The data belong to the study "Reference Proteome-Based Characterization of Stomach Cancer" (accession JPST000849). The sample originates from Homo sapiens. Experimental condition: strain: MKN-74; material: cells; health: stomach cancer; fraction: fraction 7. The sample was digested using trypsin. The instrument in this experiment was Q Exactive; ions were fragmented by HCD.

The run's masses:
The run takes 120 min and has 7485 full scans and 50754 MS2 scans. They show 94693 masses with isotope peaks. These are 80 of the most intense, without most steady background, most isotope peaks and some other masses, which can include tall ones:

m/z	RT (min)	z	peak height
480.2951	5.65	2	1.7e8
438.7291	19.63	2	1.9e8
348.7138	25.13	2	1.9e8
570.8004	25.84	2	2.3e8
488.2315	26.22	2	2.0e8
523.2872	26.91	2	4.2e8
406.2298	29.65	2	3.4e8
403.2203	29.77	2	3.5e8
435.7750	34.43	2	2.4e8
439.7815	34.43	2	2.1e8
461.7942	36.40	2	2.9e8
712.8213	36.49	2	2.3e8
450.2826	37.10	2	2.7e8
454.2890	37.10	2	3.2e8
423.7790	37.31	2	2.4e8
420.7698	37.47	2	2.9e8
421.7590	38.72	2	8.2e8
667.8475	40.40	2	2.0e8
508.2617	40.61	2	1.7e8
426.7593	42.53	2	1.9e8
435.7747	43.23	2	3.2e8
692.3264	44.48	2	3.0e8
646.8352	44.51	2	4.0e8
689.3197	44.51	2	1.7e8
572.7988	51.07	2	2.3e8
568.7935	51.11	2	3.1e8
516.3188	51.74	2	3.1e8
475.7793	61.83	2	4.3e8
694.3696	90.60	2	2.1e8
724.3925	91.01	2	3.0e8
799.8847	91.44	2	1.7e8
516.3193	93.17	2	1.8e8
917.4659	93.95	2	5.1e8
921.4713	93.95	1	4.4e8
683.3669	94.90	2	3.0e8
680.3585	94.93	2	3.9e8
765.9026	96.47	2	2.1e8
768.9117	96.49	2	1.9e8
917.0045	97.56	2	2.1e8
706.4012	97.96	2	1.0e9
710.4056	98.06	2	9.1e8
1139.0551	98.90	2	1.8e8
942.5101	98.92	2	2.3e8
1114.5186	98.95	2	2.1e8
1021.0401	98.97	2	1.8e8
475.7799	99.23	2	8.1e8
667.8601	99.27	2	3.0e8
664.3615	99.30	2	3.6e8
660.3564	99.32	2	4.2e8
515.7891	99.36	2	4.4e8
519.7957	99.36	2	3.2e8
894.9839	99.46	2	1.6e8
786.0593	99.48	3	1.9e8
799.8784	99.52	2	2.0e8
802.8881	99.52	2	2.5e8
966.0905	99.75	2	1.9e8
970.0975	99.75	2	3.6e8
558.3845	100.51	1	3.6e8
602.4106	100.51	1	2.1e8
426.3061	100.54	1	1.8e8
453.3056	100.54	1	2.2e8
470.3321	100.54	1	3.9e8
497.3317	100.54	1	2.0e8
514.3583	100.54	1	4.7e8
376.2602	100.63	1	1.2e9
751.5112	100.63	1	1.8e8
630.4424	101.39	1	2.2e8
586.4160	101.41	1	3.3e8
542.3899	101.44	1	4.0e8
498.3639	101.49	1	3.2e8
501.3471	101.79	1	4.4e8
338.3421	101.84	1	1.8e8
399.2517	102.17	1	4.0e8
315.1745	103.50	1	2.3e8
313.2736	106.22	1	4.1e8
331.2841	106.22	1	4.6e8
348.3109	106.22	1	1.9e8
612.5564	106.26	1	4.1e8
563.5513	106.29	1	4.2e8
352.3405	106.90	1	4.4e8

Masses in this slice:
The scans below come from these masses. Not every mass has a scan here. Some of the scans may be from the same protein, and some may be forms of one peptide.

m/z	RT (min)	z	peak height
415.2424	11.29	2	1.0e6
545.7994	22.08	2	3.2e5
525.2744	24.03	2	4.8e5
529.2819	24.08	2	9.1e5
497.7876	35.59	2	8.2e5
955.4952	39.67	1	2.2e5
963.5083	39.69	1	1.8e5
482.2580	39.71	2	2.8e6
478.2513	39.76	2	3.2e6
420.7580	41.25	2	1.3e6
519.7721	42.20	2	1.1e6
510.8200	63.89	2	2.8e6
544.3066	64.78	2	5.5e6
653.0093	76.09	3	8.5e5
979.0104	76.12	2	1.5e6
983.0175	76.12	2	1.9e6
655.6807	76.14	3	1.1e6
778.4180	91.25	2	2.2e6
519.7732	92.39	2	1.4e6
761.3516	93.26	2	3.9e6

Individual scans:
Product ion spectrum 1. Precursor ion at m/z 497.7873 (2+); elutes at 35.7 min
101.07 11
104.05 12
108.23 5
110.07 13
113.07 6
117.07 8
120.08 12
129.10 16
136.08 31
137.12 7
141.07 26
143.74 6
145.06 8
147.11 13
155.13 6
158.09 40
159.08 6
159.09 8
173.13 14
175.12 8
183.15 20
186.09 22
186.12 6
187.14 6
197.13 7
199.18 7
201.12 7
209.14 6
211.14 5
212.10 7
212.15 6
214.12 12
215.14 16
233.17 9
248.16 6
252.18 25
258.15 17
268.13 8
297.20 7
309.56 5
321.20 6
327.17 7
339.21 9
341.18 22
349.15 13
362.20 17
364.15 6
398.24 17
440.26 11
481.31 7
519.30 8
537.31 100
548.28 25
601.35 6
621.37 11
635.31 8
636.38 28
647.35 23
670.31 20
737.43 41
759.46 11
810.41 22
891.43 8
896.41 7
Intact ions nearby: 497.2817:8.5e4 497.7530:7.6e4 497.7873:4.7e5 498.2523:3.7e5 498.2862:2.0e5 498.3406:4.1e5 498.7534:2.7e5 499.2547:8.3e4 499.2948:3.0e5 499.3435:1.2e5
Assignments:
| m/z | ion |
|---|---|
| 117.07 | a2 |
| 137.12 | y1-18 |
| 145.06 | b2 |
| 155.13 | y1 |
| 252.18 | y2 |
| 258.15 | b3 |
| 321.20 | y3-18 |
| 339.21 | y3 |
| 341.18 | b4-18 |
| 440.26 | y4 |
| 519.30 | y5-18 |
| 537.31 | y5 |
| 636.38 | y6 |
| 737.43 | y7 |
Best match: SGLTVPTSPK[Label:13C(6)15N(2)] (confidence 99%)
Protein: Programmed cell death protein 4 (PDCD4, Q53EL6)

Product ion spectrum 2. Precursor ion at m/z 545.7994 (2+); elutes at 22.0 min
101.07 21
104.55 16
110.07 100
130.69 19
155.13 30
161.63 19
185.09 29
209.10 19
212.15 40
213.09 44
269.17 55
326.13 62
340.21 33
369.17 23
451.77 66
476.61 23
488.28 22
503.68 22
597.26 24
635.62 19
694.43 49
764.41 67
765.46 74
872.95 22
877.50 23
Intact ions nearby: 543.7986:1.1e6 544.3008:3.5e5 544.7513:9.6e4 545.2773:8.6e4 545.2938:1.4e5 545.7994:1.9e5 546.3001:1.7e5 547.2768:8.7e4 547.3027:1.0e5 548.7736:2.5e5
Assignments:
| m/z | ion |
|---|---|
| 110.07 | Imm-H |
| 155.13 | y1 |
| 209.10 | int. HA |
| 212.15 | y2 |
| 269.17 | y3 |
| 326.13 | b3 |
| 340.21 | y4 |
| 451.77 | y10(2+) |
| 694.43 | y8 |
| 765.46 | y9 |
Best match: MGHAGAIIAGGK[Label:13C(6)15N(2)] (confidence 99%)
Protein: Succinate--CoA ligase [ADP/GDP-forming] subunit alpha, mitochondrial (SUCLG1, P53597)

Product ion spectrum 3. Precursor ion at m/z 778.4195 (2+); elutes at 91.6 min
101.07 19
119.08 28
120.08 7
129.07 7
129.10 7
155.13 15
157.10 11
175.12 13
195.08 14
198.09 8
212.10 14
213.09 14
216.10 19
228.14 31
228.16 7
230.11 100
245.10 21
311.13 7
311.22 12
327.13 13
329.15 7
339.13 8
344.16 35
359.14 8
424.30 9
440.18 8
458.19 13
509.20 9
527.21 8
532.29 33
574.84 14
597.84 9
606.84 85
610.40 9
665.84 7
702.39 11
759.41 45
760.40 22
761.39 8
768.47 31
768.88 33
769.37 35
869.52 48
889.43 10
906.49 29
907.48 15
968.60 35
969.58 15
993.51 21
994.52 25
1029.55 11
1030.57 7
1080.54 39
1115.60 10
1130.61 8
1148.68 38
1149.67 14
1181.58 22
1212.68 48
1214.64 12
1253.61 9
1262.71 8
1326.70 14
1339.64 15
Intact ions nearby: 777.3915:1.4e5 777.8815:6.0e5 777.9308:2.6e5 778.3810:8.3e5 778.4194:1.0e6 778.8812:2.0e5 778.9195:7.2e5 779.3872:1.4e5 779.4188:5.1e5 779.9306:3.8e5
Assignments: none
Best match: no peptide assigned

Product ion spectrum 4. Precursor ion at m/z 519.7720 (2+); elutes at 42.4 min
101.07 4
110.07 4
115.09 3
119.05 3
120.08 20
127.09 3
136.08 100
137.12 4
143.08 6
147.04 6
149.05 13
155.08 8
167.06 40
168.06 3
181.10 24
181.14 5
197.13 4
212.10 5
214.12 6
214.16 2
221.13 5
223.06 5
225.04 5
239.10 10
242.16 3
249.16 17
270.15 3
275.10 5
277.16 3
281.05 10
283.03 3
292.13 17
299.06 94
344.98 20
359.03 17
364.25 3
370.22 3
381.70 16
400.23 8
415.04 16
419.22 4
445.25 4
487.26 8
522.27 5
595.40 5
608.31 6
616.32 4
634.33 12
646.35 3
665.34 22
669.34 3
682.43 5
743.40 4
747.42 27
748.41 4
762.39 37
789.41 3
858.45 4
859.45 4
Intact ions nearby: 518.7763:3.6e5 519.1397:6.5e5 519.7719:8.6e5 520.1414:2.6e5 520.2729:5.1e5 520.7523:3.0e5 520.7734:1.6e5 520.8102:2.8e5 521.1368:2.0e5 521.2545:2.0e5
Assignments:
| m/z | ion |
|---|---|
| 101.07 | Imm-Q |
| 120.08 | Imm-F |
| 136.08 | Imm-Y |
| 137.12 | y1-18 |
| 242.16 | y2 |
| 275.10 | b2-17 |
| 292.13 | b2 |
| 400.23 | y4 |
| 487.26 | y5 |
| 616.32 | y6-18 |
| 634.33 | y6 |
| 747.42 | y7 |
| 858.45 | y8-17 |
| 859.45 | y8-17 13C |
Best match: YQIFSGTSK[Label:13C(6)15N(2)] (confidence 99%)
Protein: N-myc-interactor (NMI, Q13287)

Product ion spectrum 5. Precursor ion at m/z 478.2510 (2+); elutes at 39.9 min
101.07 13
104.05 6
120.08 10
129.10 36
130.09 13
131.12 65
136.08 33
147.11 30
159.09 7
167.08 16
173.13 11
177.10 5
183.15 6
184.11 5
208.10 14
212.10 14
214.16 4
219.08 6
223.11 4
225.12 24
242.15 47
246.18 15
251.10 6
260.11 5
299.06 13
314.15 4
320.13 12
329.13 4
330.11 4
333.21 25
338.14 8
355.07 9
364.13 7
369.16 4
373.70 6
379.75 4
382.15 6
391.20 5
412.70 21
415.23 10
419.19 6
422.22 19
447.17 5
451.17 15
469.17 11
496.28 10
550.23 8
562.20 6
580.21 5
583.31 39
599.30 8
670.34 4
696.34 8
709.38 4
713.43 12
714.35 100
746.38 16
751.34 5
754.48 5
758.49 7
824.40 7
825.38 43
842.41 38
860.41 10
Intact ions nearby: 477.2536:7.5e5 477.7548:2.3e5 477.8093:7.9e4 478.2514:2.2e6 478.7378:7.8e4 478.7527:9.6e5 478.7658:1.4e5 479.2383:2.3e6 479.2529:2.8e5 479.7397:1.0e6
Assignments:
| m/z | ion |
|---|---|
| 101.07 | Imm-Q |
| 104.05 | Imm-M |
| 129.10 | y1-18 |
| 130.09 | y1-17 |
| 136.08 | Imm-Y |
| 147.11 | y1 |
| 214.16 | a2 |
| 219.08 | int. MS |
| 223.11 | int. SY-28 |
| 225.12 | b2-17 |
| 242.15 | b2 |
| 246.18 | y2 |
| 251.10 | int. SY |
| 260.11 | int. QM |
| 320.13 | int. SYS-18 |
| 333.21 | y3 |
| 338.14 | int. SYS |
| 364.13 | int. MSY-18 |
| 382.15 | int. MSY |
| 412.70 | y7-18(2+) |
| 469.17 | int. MSYS |
| 496.28 | y4 |
| 583.31 | y5 |
| 696.34 | y6-18 |
| 714.35 | y6 |
| 824.40 | y7-18 |
| 825.38 | y7-17 |
| 842.41 | y7 |
Best match: IQMSYSVK (confidence 99%)
Protein: Transmembrane 9 superfamily member 3 (TM9SF3, Q9HD45)

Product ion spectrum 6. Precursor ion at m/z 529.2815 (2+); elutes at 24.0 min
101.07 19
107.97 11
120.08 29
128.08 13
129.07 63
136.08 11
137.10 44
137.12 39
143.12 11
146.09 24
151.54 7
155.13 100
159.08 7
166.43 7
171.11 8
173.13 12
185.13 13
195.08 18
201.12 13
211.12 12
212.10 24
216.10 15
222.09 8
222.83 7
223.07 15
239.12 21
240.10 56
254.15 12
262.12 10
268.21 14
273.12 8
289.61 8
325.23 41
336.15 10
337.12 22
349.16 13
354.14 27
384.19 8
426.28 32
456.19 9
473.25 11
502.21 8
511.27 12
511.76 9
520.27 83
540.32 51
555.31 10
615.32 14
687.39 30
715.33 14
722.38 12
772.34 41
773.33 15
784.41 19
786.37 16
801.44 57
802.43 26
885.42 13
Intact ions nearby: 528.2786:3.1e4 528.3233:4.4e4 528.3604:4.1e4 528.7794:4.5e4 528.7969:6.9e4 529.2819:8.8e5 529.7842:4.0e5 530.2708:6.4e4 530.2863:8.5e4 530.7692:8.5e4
Assignments:
| m/z | ion |
|---|---|
| 101.07 | a1 |
| 120.08 | Imm-F |
| 137.12 | y1-18 |
| 143.12 | int. GI-28 |
| 155.13 | y1 |
| 159.08 | int. TG |
| 171.11 | int. GI |
| 216.10 | int. NT |
| 239.12 | b2-18 |
| 240.10 | b2-17 |
| 262.12 | int. NF |
| 268.21 | y2 |
| 273.12 | int. NTG |
| 325.23 | y3 |
| 354.14 | b3-17 |
| 426.28 | y4 |
| 520.27 | parent-18(2+) |
| 540.32 | y5 |
| 687.39 | y6 |
| 772.34 | b7-18 |
| 784.41 | y7-17 |
| 801.44 | y7 |
| 885.42 | b8-18 |
Best match: QQNFNTGIK[Label:13C(6)15N(2)] (confidence 99%)
Protein: Spectrin alpha chain, non-erythrocytic 1 (SPTAN1, Q13813)

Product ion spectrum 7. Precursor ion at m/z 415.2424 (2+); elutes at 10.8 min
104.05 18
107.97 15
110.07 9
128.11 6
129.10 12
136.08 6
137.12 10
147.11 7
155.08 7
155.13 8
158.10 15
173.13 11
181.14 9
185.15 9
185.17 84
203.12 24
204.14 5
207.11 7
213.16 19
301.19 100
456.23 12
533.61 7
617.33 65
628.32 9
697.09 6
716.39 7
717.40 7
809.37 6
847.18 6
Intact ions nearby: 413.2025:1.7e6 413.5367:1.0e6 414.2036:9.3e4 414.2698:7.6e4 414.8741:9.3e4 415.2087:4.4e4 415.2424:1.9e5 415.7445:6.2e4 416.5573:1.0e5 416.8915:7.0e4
Assignments:
| m/z | ion |
|---|---|
| 129.10 | y1-18 |
| 147.11 | y1 |
| 155.08 | int. PG |
| 185.17 | a2 |
| 204.14 | y2 |
| 213.16 | b2 |
| 301.19 | y3 |
| 617.33 | y7 |
| 716.39 | y8 |
Best match: LVGGTTPGK (confidence 85%)
Protein: Succinate--CoA ligase [ADP/GDP-forming] subunit alpha, mitochondrial (SUCLG1, P53597)

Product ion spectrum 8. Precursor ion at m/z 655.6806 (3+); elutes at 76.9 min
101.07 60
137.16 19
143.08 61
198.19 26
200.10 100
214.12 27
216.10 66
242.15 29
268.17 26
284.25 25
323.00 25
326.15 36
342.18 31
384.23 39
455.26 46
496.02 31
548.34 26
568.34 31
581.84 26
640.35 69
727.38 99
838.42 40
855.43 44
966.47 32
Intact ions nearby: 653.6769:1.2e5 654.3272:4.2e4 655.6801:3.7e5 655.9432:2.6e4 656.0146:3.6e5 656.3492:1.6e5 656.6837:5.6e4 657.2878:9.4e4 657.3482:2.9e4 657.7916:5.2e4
Assignments:
| m/z | ion |
|---|---|
| 101.07 | Imm-Q |
| 143.08 | b2 |
| 200.10 | int. AQ |
| 214.12 | b3 |
| 216.10 | int. QS |
| 242.15 | int. QL |
| 342.18 | b4 |
| 384.23 | y3 |
| 455.26 | b5 |
| 568.34 | b6 |
| 640.35 | y6 |
| 727.38 | y7 |
| 838.42 | y8-17 |
| 855.43 | y8 |
| 966.47 | y9-17 |
Best match: AAAQLLQSQAQQSGAQQTK[Label:13C(6)15N(2)] (confidence 99%)
Protein: Septin-11 (SEPTIN11, Q9NVA2)

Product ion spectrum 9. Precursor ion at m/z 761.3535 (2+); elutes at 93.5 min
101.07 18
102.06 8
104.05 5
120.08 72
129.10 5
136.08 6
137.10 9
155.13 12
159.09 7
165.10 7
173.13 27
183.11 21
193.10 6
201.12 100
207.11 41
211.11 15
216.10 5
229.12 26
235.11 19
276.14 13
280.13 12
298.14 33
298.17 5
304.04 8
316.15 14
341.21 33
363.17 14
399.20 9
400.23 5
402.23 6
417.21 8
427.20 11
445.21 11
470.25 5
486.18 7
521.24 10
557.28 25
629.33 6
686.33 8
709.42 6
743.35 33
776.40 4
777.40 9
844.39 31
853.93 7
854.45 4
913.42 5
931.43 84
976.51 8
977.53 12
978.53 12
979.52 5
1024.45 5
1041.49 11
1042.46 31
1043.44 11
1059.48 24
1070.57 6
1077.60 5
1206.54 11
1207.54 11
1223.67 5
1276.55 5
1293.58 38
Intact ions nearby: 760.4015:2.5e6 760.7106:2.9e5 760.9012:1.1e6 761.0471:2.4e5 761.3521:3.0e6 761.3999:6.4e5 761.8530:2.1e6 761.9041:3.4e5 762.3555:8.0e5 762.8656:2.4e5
Assignments:
| m/z | ion |
|---|---|
| 101.07 | Imm-Q |
| 102.06 | a1 |
| 120.08 | Imm-F |
| 155.13 | y1 |
| 159.09 | Imm-W |
| 201.12 | a2 |
| 207.11 | int. SF-28 |
| 211.11 | b2-18 |
| 216.10 | int. QS |
| 229.12 | b2 |
| 235.11 | int. SF |
| 276.14 | int. FQ |
| 298.14 | b3-18 |
| 316.15 | b3 |
| 341.21 | y2 |
| 363.17 | y6-18(2+) |
| 445.21 | b4-18 |
| 470.25 | y3 |
| 521.24 | y9-18(2+) |
| 557.28 | y4 |
| 686.33 | y5 |
| 743.35 | y6 |
| 844.39 | y7 |
| 913.42 | y8-18 |
| 931.43 | y8 |
| 1042.46 | y9-17 |
| 1059.48 | y9 |
| 1206.54 | y10 |
| 1207.54 | y10 13C |
| 1276.55 | y11-17 |
| 1293.58 | y11 |
Best match: EVSFQSTGESEWK[Label:13C(6)15N(2)] (confidence 99%)
Protein: Complement component 1 Q subcomponent-binding protein, mitochondrial (C1QBP, Q07021)

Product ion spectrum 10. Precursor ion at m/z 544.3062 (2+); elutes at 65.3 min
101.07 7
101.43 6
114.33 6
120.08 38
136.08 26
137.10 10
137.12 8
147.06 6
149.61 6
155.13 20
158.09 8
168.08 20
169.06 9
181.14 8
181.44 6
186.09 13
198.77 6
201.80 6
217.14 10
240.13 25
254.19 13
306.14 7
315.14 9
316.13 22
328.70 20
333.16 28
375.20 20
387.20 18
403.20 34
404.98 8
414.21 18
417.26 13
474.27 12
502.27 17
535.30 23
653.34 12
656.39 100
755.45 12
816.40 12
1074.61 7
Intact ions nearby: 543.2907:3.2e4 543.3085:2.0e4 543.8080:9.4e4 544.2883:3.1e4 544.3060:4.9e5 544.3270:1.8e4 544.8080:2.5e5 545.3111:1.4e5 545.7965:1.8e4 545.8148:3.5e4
Assignments:
| m/z | ion |
|---|---|
| 101.07 | a1 |
| 120.08 | Imm-F |
| 136.08 | Imm-Y |
| 137.12 | y1-18 |
| 155.13 | y1 |
| 158.09 | a2 |
| 168.08 | b2-18 |
| 169.06 | b2-17 |
| 186.09 | b2 |
| 240.13 | int. PAA |
| 254.19 | y2 |
| 315.14 | b3-18 |
| 316.13 | b3-17 |
| 328.70 | y6(2+) |
| 333.16 | b3 |
| 403.20 | int. PAAY |
| 414.21 | b4-18 |
| 417.26 | y3 |
| 502.27 | int. PAAYV |
| 535.30 | parent-18(2+) |
| 653.34 | b7-18 |
| 656.39 | y6 |
| 755.45 | y7 |
| 816.40 | b8-18 |
Best match: QGFVPAAYVK[Label:13C(6)15N(2)] (confidence 99%)
Protein: Spectrin alpha chain, non-erythrocytic 1 (SPTAN1, Q13813)

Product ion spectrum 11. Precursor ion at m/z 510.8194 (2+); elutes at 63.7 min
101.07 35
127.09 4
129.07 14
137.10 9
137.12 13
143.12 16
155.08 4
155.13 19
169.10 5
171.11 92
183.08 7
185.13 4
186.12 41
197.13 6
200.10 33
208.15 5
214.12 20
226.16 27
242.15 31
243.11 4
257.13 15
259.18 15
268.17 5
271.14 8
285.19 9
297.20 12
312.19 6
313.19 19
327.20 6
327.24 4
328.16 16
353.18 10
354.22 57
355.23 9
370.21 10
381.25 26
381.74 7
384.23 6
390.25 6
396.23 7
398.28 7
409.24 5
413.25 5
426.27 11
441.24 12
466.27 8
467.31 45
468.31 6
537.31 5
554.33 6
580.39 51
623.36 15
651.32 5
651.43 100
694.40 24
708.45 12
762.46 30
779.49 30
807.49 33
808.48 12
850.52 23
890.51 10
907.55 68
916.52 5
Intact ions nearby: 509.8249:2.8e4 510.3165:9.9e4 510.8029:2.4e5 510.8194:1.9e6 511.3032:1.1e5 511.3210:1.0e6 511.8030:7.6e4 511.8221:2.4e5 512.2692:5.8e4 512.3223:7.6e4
Assignments:
| m/z | ion |
|---|---|
| 101.07 | Imm-Q |
| 129.07 | int. GA |
| 137.12 | y1-18 |
| 143.12 | a2 |
| 155.13 | y1 |
| 171.11 | b2 |
| 185.13 | int. AL |
| 200.10 | int. AQ |
| 208.15 | y2-18 |
| 226.16 | y2 |
| 242.15 | b3 |
| 257.13 | int. GAQ |
| 271.14 | int. AQA |
| 297.20 | y3 |
| 313.19 | int. QAL |
| 328.16 | int. GAQA |
| 353.18 | b4-17 |
| 354.22 | y4 |
| 370.21 | b4 |
| 384.23 | int. AQAL |
| 390.25 | y8(2+) |
| 413.25 | a5 |
| 426.27 | int. QALL |
| 441.24 | b5 |
| 467.31 | y5 |
| 537.31 | b6-17 |
| 554.33 | b6 |
| 580.39 | y6 |
| 651.43 | y7 |
| 762.46 | y8-17 |
| 779.49 | y8 |
| 850.52 | y9 |
| 907.55 | y10 |
Best match: LGAQALLGAAK[Label:13C(6)15N(2)] (confidence 99%)
Protein: Pyrroline-5-carboxylate reductase 2 (PYCR2, Q96C36) (or a close relative)

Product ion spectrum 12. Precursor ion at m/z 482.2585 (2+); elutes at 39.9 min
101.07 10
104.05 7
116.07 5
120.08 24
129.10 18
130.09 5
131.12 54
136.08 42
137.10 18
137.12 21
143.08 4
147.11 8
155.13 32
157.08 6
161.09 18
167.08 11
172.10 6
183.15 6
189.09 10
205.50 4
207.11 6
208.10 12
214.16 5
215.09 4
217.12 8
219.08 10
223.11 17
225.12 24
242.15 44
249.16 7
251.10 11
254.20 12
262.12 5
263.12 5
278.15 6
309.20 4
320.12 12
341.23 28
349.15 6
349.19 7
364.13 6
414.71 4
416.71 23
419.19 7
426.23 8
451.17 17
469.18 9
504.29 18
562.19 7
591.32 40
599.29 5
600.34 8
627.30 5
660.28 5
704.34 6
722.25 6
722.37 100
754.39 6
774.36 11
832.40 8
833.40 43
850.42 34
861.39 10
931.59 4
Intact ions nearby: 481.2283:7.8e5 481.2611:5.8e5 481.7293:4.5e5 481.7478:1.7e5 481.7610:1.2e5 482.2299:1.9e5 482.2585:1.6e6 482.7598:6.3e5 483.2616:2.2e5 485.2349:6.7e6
Relative to scan 5, the neutral mass is about 8.02 Da heavier. Recurring here: that scan's b2. Moved by the same mass: scan 5's y1 to 155.13, y2 to 254.20, y3 to 341.23, y4 to 504.29, y5 to 591.32.
Assignments:
| m/z | ion |
|---|---|
| 101.07 | Imm-Q |
| 104.05 | Imm-M |
| 136.08 | Imm-Y |
| 137.12 | y1-18 |
| 155.13 | y1 |
| 214.16 | a2 |
| 219.08 | int. MS |
| 223.11 | int. SY-28 |
| 225.12 | b2-17 |
| 242.15 | b2 |
| 251.10 | int. SY |
| 254.20 | y2 |
| 341.23 | y3 |
| 416.71 | y7-18(2+) |
| 469.18 | int. MSYS |
| 504.29 | y4 |
| 591.32 | y5 |
| 722.37 | y6 |
| 833.40 | y7-17 |
| 850.42 | y7 |
Best match: IQMSYSVK[Label:13C(6)15N(2)] (confidence 99%)
Protein: Transmembrane 9 superfamily member 3 (TM9SF3, Q9HD45)

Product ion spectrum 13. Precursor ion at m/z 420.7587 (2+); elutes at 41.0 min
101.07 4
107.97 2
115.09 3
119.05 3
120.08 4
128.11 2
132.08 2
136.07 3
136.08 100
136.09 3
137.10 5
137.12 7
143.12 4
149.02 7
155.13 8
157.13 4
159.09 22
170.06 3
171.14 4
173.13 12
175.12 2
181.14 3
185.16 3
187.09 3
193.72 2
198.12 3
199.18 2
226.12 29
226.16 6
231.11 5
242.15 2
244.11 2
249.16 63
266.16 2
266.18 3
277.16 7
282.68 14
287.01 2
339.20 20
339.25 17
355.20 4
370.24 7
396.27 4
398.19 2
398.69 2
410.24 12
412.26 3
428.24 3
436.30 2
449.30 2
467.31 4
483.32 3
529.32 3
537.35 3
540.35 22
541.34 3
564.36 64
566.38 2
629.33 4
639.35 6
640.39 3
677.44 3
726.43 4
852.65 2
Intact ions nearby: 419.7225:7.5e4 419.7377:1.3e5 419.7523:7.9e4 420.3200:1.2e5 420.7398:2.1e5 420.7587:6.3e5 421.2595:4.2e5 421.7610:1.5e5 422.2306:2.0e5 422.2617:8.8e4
Assignments:
| m/z | ion |
|---|---|
| 101.07 | Imm-Q |
| 136.08 | Imm-Y |
| 137.12 | y1-18 |
| 155.13 | y1 |
| 198.12 | int. PQ-28 |
| 226.12 | int. PQ |
| 226.16 | y2 |
| 242.15 | int. QL |
| 249.16 | a2 |
| 277.16 | b2 |
| 282.68 | y5(2+) |
| 339.20 | int. IPQ |
| 339.25 | y3 |
| 410.24 | int. PQLA |
| 449.30 | y4-18 |
| 467.31 | y4 |
| 564.36 | y5 |
Best match: YIPQLAK[Label:13C(6)15N(2)] (confidence 70%) / YLPQLAK[Label:13C(6)15N(2)] (confidence 25%)
The I/L forms fit the peaks equally well.
Protein: Glutaryl-CoA dehydrogenase, mitochondrial (GCDH, Q92947) (or a close relative)

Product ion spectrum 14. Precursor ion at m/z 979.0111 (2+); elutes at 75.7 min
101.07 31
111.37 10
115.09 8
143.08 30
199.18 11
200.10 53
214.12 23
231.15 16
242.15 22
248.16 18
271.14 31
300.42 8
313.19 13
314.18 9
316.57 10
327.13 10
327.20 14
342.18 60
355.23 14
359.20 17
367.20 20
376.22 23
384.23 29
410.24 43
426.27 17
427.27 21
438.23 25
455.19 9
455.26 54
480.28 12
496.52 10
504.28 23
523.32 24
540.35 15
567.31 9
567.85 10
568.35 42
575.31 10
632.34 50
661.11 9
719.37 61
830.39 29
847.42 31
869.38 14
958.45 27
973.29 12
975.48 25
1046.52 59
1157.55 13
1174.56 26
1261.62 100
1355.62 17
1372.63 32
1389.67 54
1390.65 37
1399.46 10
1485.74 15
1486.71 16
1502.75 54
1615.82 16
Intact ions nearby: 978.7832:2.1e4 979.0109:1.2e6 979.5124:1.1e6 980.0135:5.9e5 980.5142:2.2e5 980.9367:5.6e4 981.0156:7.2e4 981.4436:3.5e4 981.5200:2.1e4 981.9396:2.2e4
Compared with scan 8, this peptide measures about 8.01 Da lighter. Shared peaks include that scan's b2, b3, b4, b5 and b6. Moved by the same mass: that scan's y3 to 376.22, y6 to 632.34, y7 to 719.37, y8 to 847.42.
Assignments:
| m/z | ion |
|---|---|
| 101.07 | Imm-Q |
| 115.09 | a2 |
| 143.08 | b2 |
| 200.10 | int. AQ |
| 214.12 | b3 |
| 242.15 | int. QL |
| 248.16 | y2 |
| 271.14 | int. AAQ |
| 313.19 | int. AQL |
| 314.18 | a4 |
| 342.18 | b4 |
| 355.23 | int. QLL |
| 359.20 | y3-17 |
| 376.22 | y3 |
| 384.23 | int. AAQL |
| 426.27 | int. AQLL |
| 427.27 | a5 |
| 438.23 | b5-17 |
| 455.26 | b5 |
| 504.28 | y4 |
| 540.35 | a6 |
| 568.35 | b6 |
| 575.31 | y5 |
| 632.34 | y6 |
| 719.37 | y7 |
| 830.39 | y8-17 |
| 847.42 | y8 |
| 958.45 | y9-17 |
| 975.48 | y9 |
| 1046.52 | y10 |
| 1157.55 | y11-17 |
| 1174.56 | y11 |
| 1261.62 | y12 |
| 1372.63 | y13-17 |
| 1389.67 | y13 |
| 1485.74 | y14-17 |
| 1502.75 | y14 |
| 1615.82 | y15 |
Best match: AAAQLLQSQAQQSGAQQTK (confidence 99%)
Protein: Septin-11 (SEPTIN11, Q9NVA2)

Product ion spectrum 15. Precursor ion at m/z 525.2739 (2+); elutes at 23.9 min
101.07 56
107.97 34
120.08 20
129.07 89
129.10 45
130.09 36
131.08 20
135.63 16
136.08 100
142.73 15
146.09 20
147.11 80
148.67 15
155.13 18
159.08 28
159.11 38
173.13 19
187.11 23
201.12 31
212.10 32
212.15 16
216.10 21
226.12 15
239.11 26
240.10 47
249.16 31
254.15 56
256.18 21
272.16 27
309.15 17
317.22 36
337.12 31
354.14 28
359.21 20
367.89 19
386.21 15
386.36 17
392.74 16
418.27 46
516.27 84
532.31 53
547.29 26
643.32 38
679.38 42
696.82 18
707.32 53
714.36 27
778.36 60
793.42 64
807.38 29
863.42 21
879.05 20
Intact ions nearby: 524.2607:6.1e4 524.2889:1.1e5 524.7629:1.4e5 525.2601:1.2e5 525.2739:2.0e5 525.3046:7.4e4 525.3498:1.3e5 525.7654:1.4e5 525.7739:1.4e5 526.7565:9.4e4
Compared with scan 6, the neutral mass is about 8.02 Da lighter. Moved by the same mass: that scan's y1 to 147.11, y3 to 317.22, y4 to 418.27, y5 to 532.31, y6 to 679.38.
Assignments:
| m/z | ion |
|---|---|
| 101.07 | a1 |
| 120.08 | Imm-F |
| 129.10 | y1-18 |
| 130.09 | y1-17 |
| 147.11 | y1 |
| 201.12 | y4-17(2+) |
| 239.11 | b2-18 |
| 240.10 | b2-17 |
| 254.15 | int. TGI-18 |
| 272.16 | int. TGI |
| 317.22 | y3 |
| 354.14 | b3-17 |
| 418.27 | y4 |
| 516.27 | parent-18(2+) |
| 532.31 | y5 |
| 679.38 | y6 |
| 793.42 | y7 |
Best match: QQNFNTGIK (confidence 99%)
Protein: Spectrin alpha chain, non-erythrocytic 1 (SPTAN1, Q13813)

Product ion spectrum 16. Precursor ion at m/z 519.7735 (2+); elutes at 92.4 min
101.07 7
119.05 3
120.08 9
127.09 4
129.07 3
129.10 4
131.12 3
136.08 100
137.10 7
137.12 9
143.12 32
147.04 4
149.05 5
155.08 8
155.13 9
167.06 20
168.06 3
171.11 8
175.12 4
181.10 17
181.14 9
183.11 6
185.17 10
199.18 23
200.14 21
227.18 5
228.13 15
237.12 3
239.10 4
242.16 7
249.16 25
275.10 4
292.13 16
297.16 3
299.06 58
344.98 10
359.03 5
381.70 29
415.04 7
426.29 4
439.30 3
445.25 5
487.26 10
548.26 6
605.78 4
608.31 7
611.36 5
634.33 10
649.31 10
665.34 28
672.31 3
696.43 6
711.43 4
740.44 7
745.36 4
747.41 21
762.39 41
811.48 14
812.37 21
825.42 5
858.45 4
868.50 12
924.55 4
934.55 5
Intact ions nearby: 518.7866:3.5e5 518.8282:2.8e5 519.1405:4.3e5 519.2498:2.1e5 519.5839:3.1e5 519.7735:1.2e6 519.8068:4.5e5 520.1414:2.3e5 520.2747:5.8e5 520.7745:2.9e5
The same precursor as scan 4, but 50 min later. The peaks in common include that scan's b2, y2, y5, y6 and y7.
Assignments:
| m/z | ion |
|---|---|
| 101.07 | Imm-Q |
| 120.08 | Imm-F |
| 136.08 | Imm-Y |
| 137.12 | y1-18 |
| 155.13 | y1 |
| 242.16 | y2 |
| 275.10 | b2-17 |
| 292.13 | b2 |
| 487.26 | y5 |
| 634.33 | y6 |
| 747.41 | y7 |
| 858.45 | y8-17 |
Best match: YQIFSGTSK[Label:13C(6)15N(2)] (confidence 70%)
Protein: N-myc-interactor (NMI, Q13287), if the peptide is right

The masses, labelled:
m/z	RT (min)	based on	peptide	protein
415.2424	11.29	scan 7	LVGGTTPGK	SUCLG1
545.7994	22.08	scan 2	MGHAGAIIAGGK[Label:13C(6)15N(2)]	SUCLG1
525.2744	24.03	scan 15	QQNFNTGIK	SPTAN1
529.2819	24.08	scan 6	QQNFNTGIK[Label:13C(6)15N(2)]	SPTAN1
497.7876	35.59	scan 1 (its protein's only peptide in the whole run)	SGLTVPTSPK[Label:13C(6)15N(2)]	PDCD4 (rests on one peptide)
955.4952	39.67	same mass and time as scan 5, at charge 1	IQMSYSVK	TM9SF3
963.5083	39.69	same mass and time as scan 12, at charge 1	IQMSYSVK[Label:13C(6)15N(2)]	TM9SF3
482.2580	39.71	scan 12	IQMSYSVK[Label:13C(6)15N(2)]	TM9SF3
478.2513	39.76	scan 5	IQMSYSVK	TM9SF3
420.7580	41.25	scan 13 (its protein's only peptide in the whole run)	YIPQLAK[Label:13C(6)15N(2)] (I or L uncertain)	GCDH (or a close relative) (rests on one peptide)
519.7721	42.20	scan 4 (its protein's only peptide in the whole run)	YQIFSGTSK[Label:13C(6)15N(2)]	NMI (rests on one peptide)
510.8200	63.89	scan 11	LGAQALLGAAK[Label:13C(6)15N(2)]	PYCR2 (or a close relative)
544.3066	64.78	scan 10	QGFVPAAYVK[Label:13C(6)15N(2)]	SPTAN1
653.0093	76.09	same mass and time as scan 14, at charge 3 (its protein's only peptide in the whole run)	AAAQLLQSQAQQSGAQQTK	SEPTIN11 (rests on one peptide)
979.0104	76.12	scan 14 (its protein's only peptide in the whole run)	AAAQLLQSQAQQSGAQQTK	SEPTIN11 (rests on one peptide)
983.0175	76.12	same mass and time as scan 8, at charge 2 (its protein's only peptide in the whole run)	AAAQLLQSQAQQSGAQQTK[Label:13C(6)15N(2)]	SEPTIN11 (rests on one peptide)
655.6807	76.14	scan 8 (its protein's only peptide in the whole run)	AAAQLLQSQAQQSGAQQTK[Label:13C(6)15N(2)]	SEPTIN11 (rests on one peptide)
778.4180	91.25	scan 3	unassigned	-
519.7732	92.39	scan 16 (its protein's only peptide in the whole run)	YQIFSGTSK[Label:13C(6)15N(2)] (uncertain)	NMI, if the peptide is right (rests on one peptide)
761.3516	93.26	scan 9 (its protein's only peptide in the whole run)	EVSFQSTGESEWK[Label:13C(6)15N(2)]	C1QBP (rests on one peptide)

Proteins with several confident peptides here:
- Scans 2 and 7: 2 peptides of Succinate--CoA ligase [ADP/GDP-forming] subunit alpha, mitochondrial (SUCLG1, P53597). These scans cover residues 82-90 and 297-308 of its 346 residues.
- Scans 6, 10 and 15: 2 peptides of Spectrin alpha chain, non-erythrocytic 1 (SPTAN1, Q13813). These scans cover residues 1013-1022 and 1660-1668 of its 2472 residues.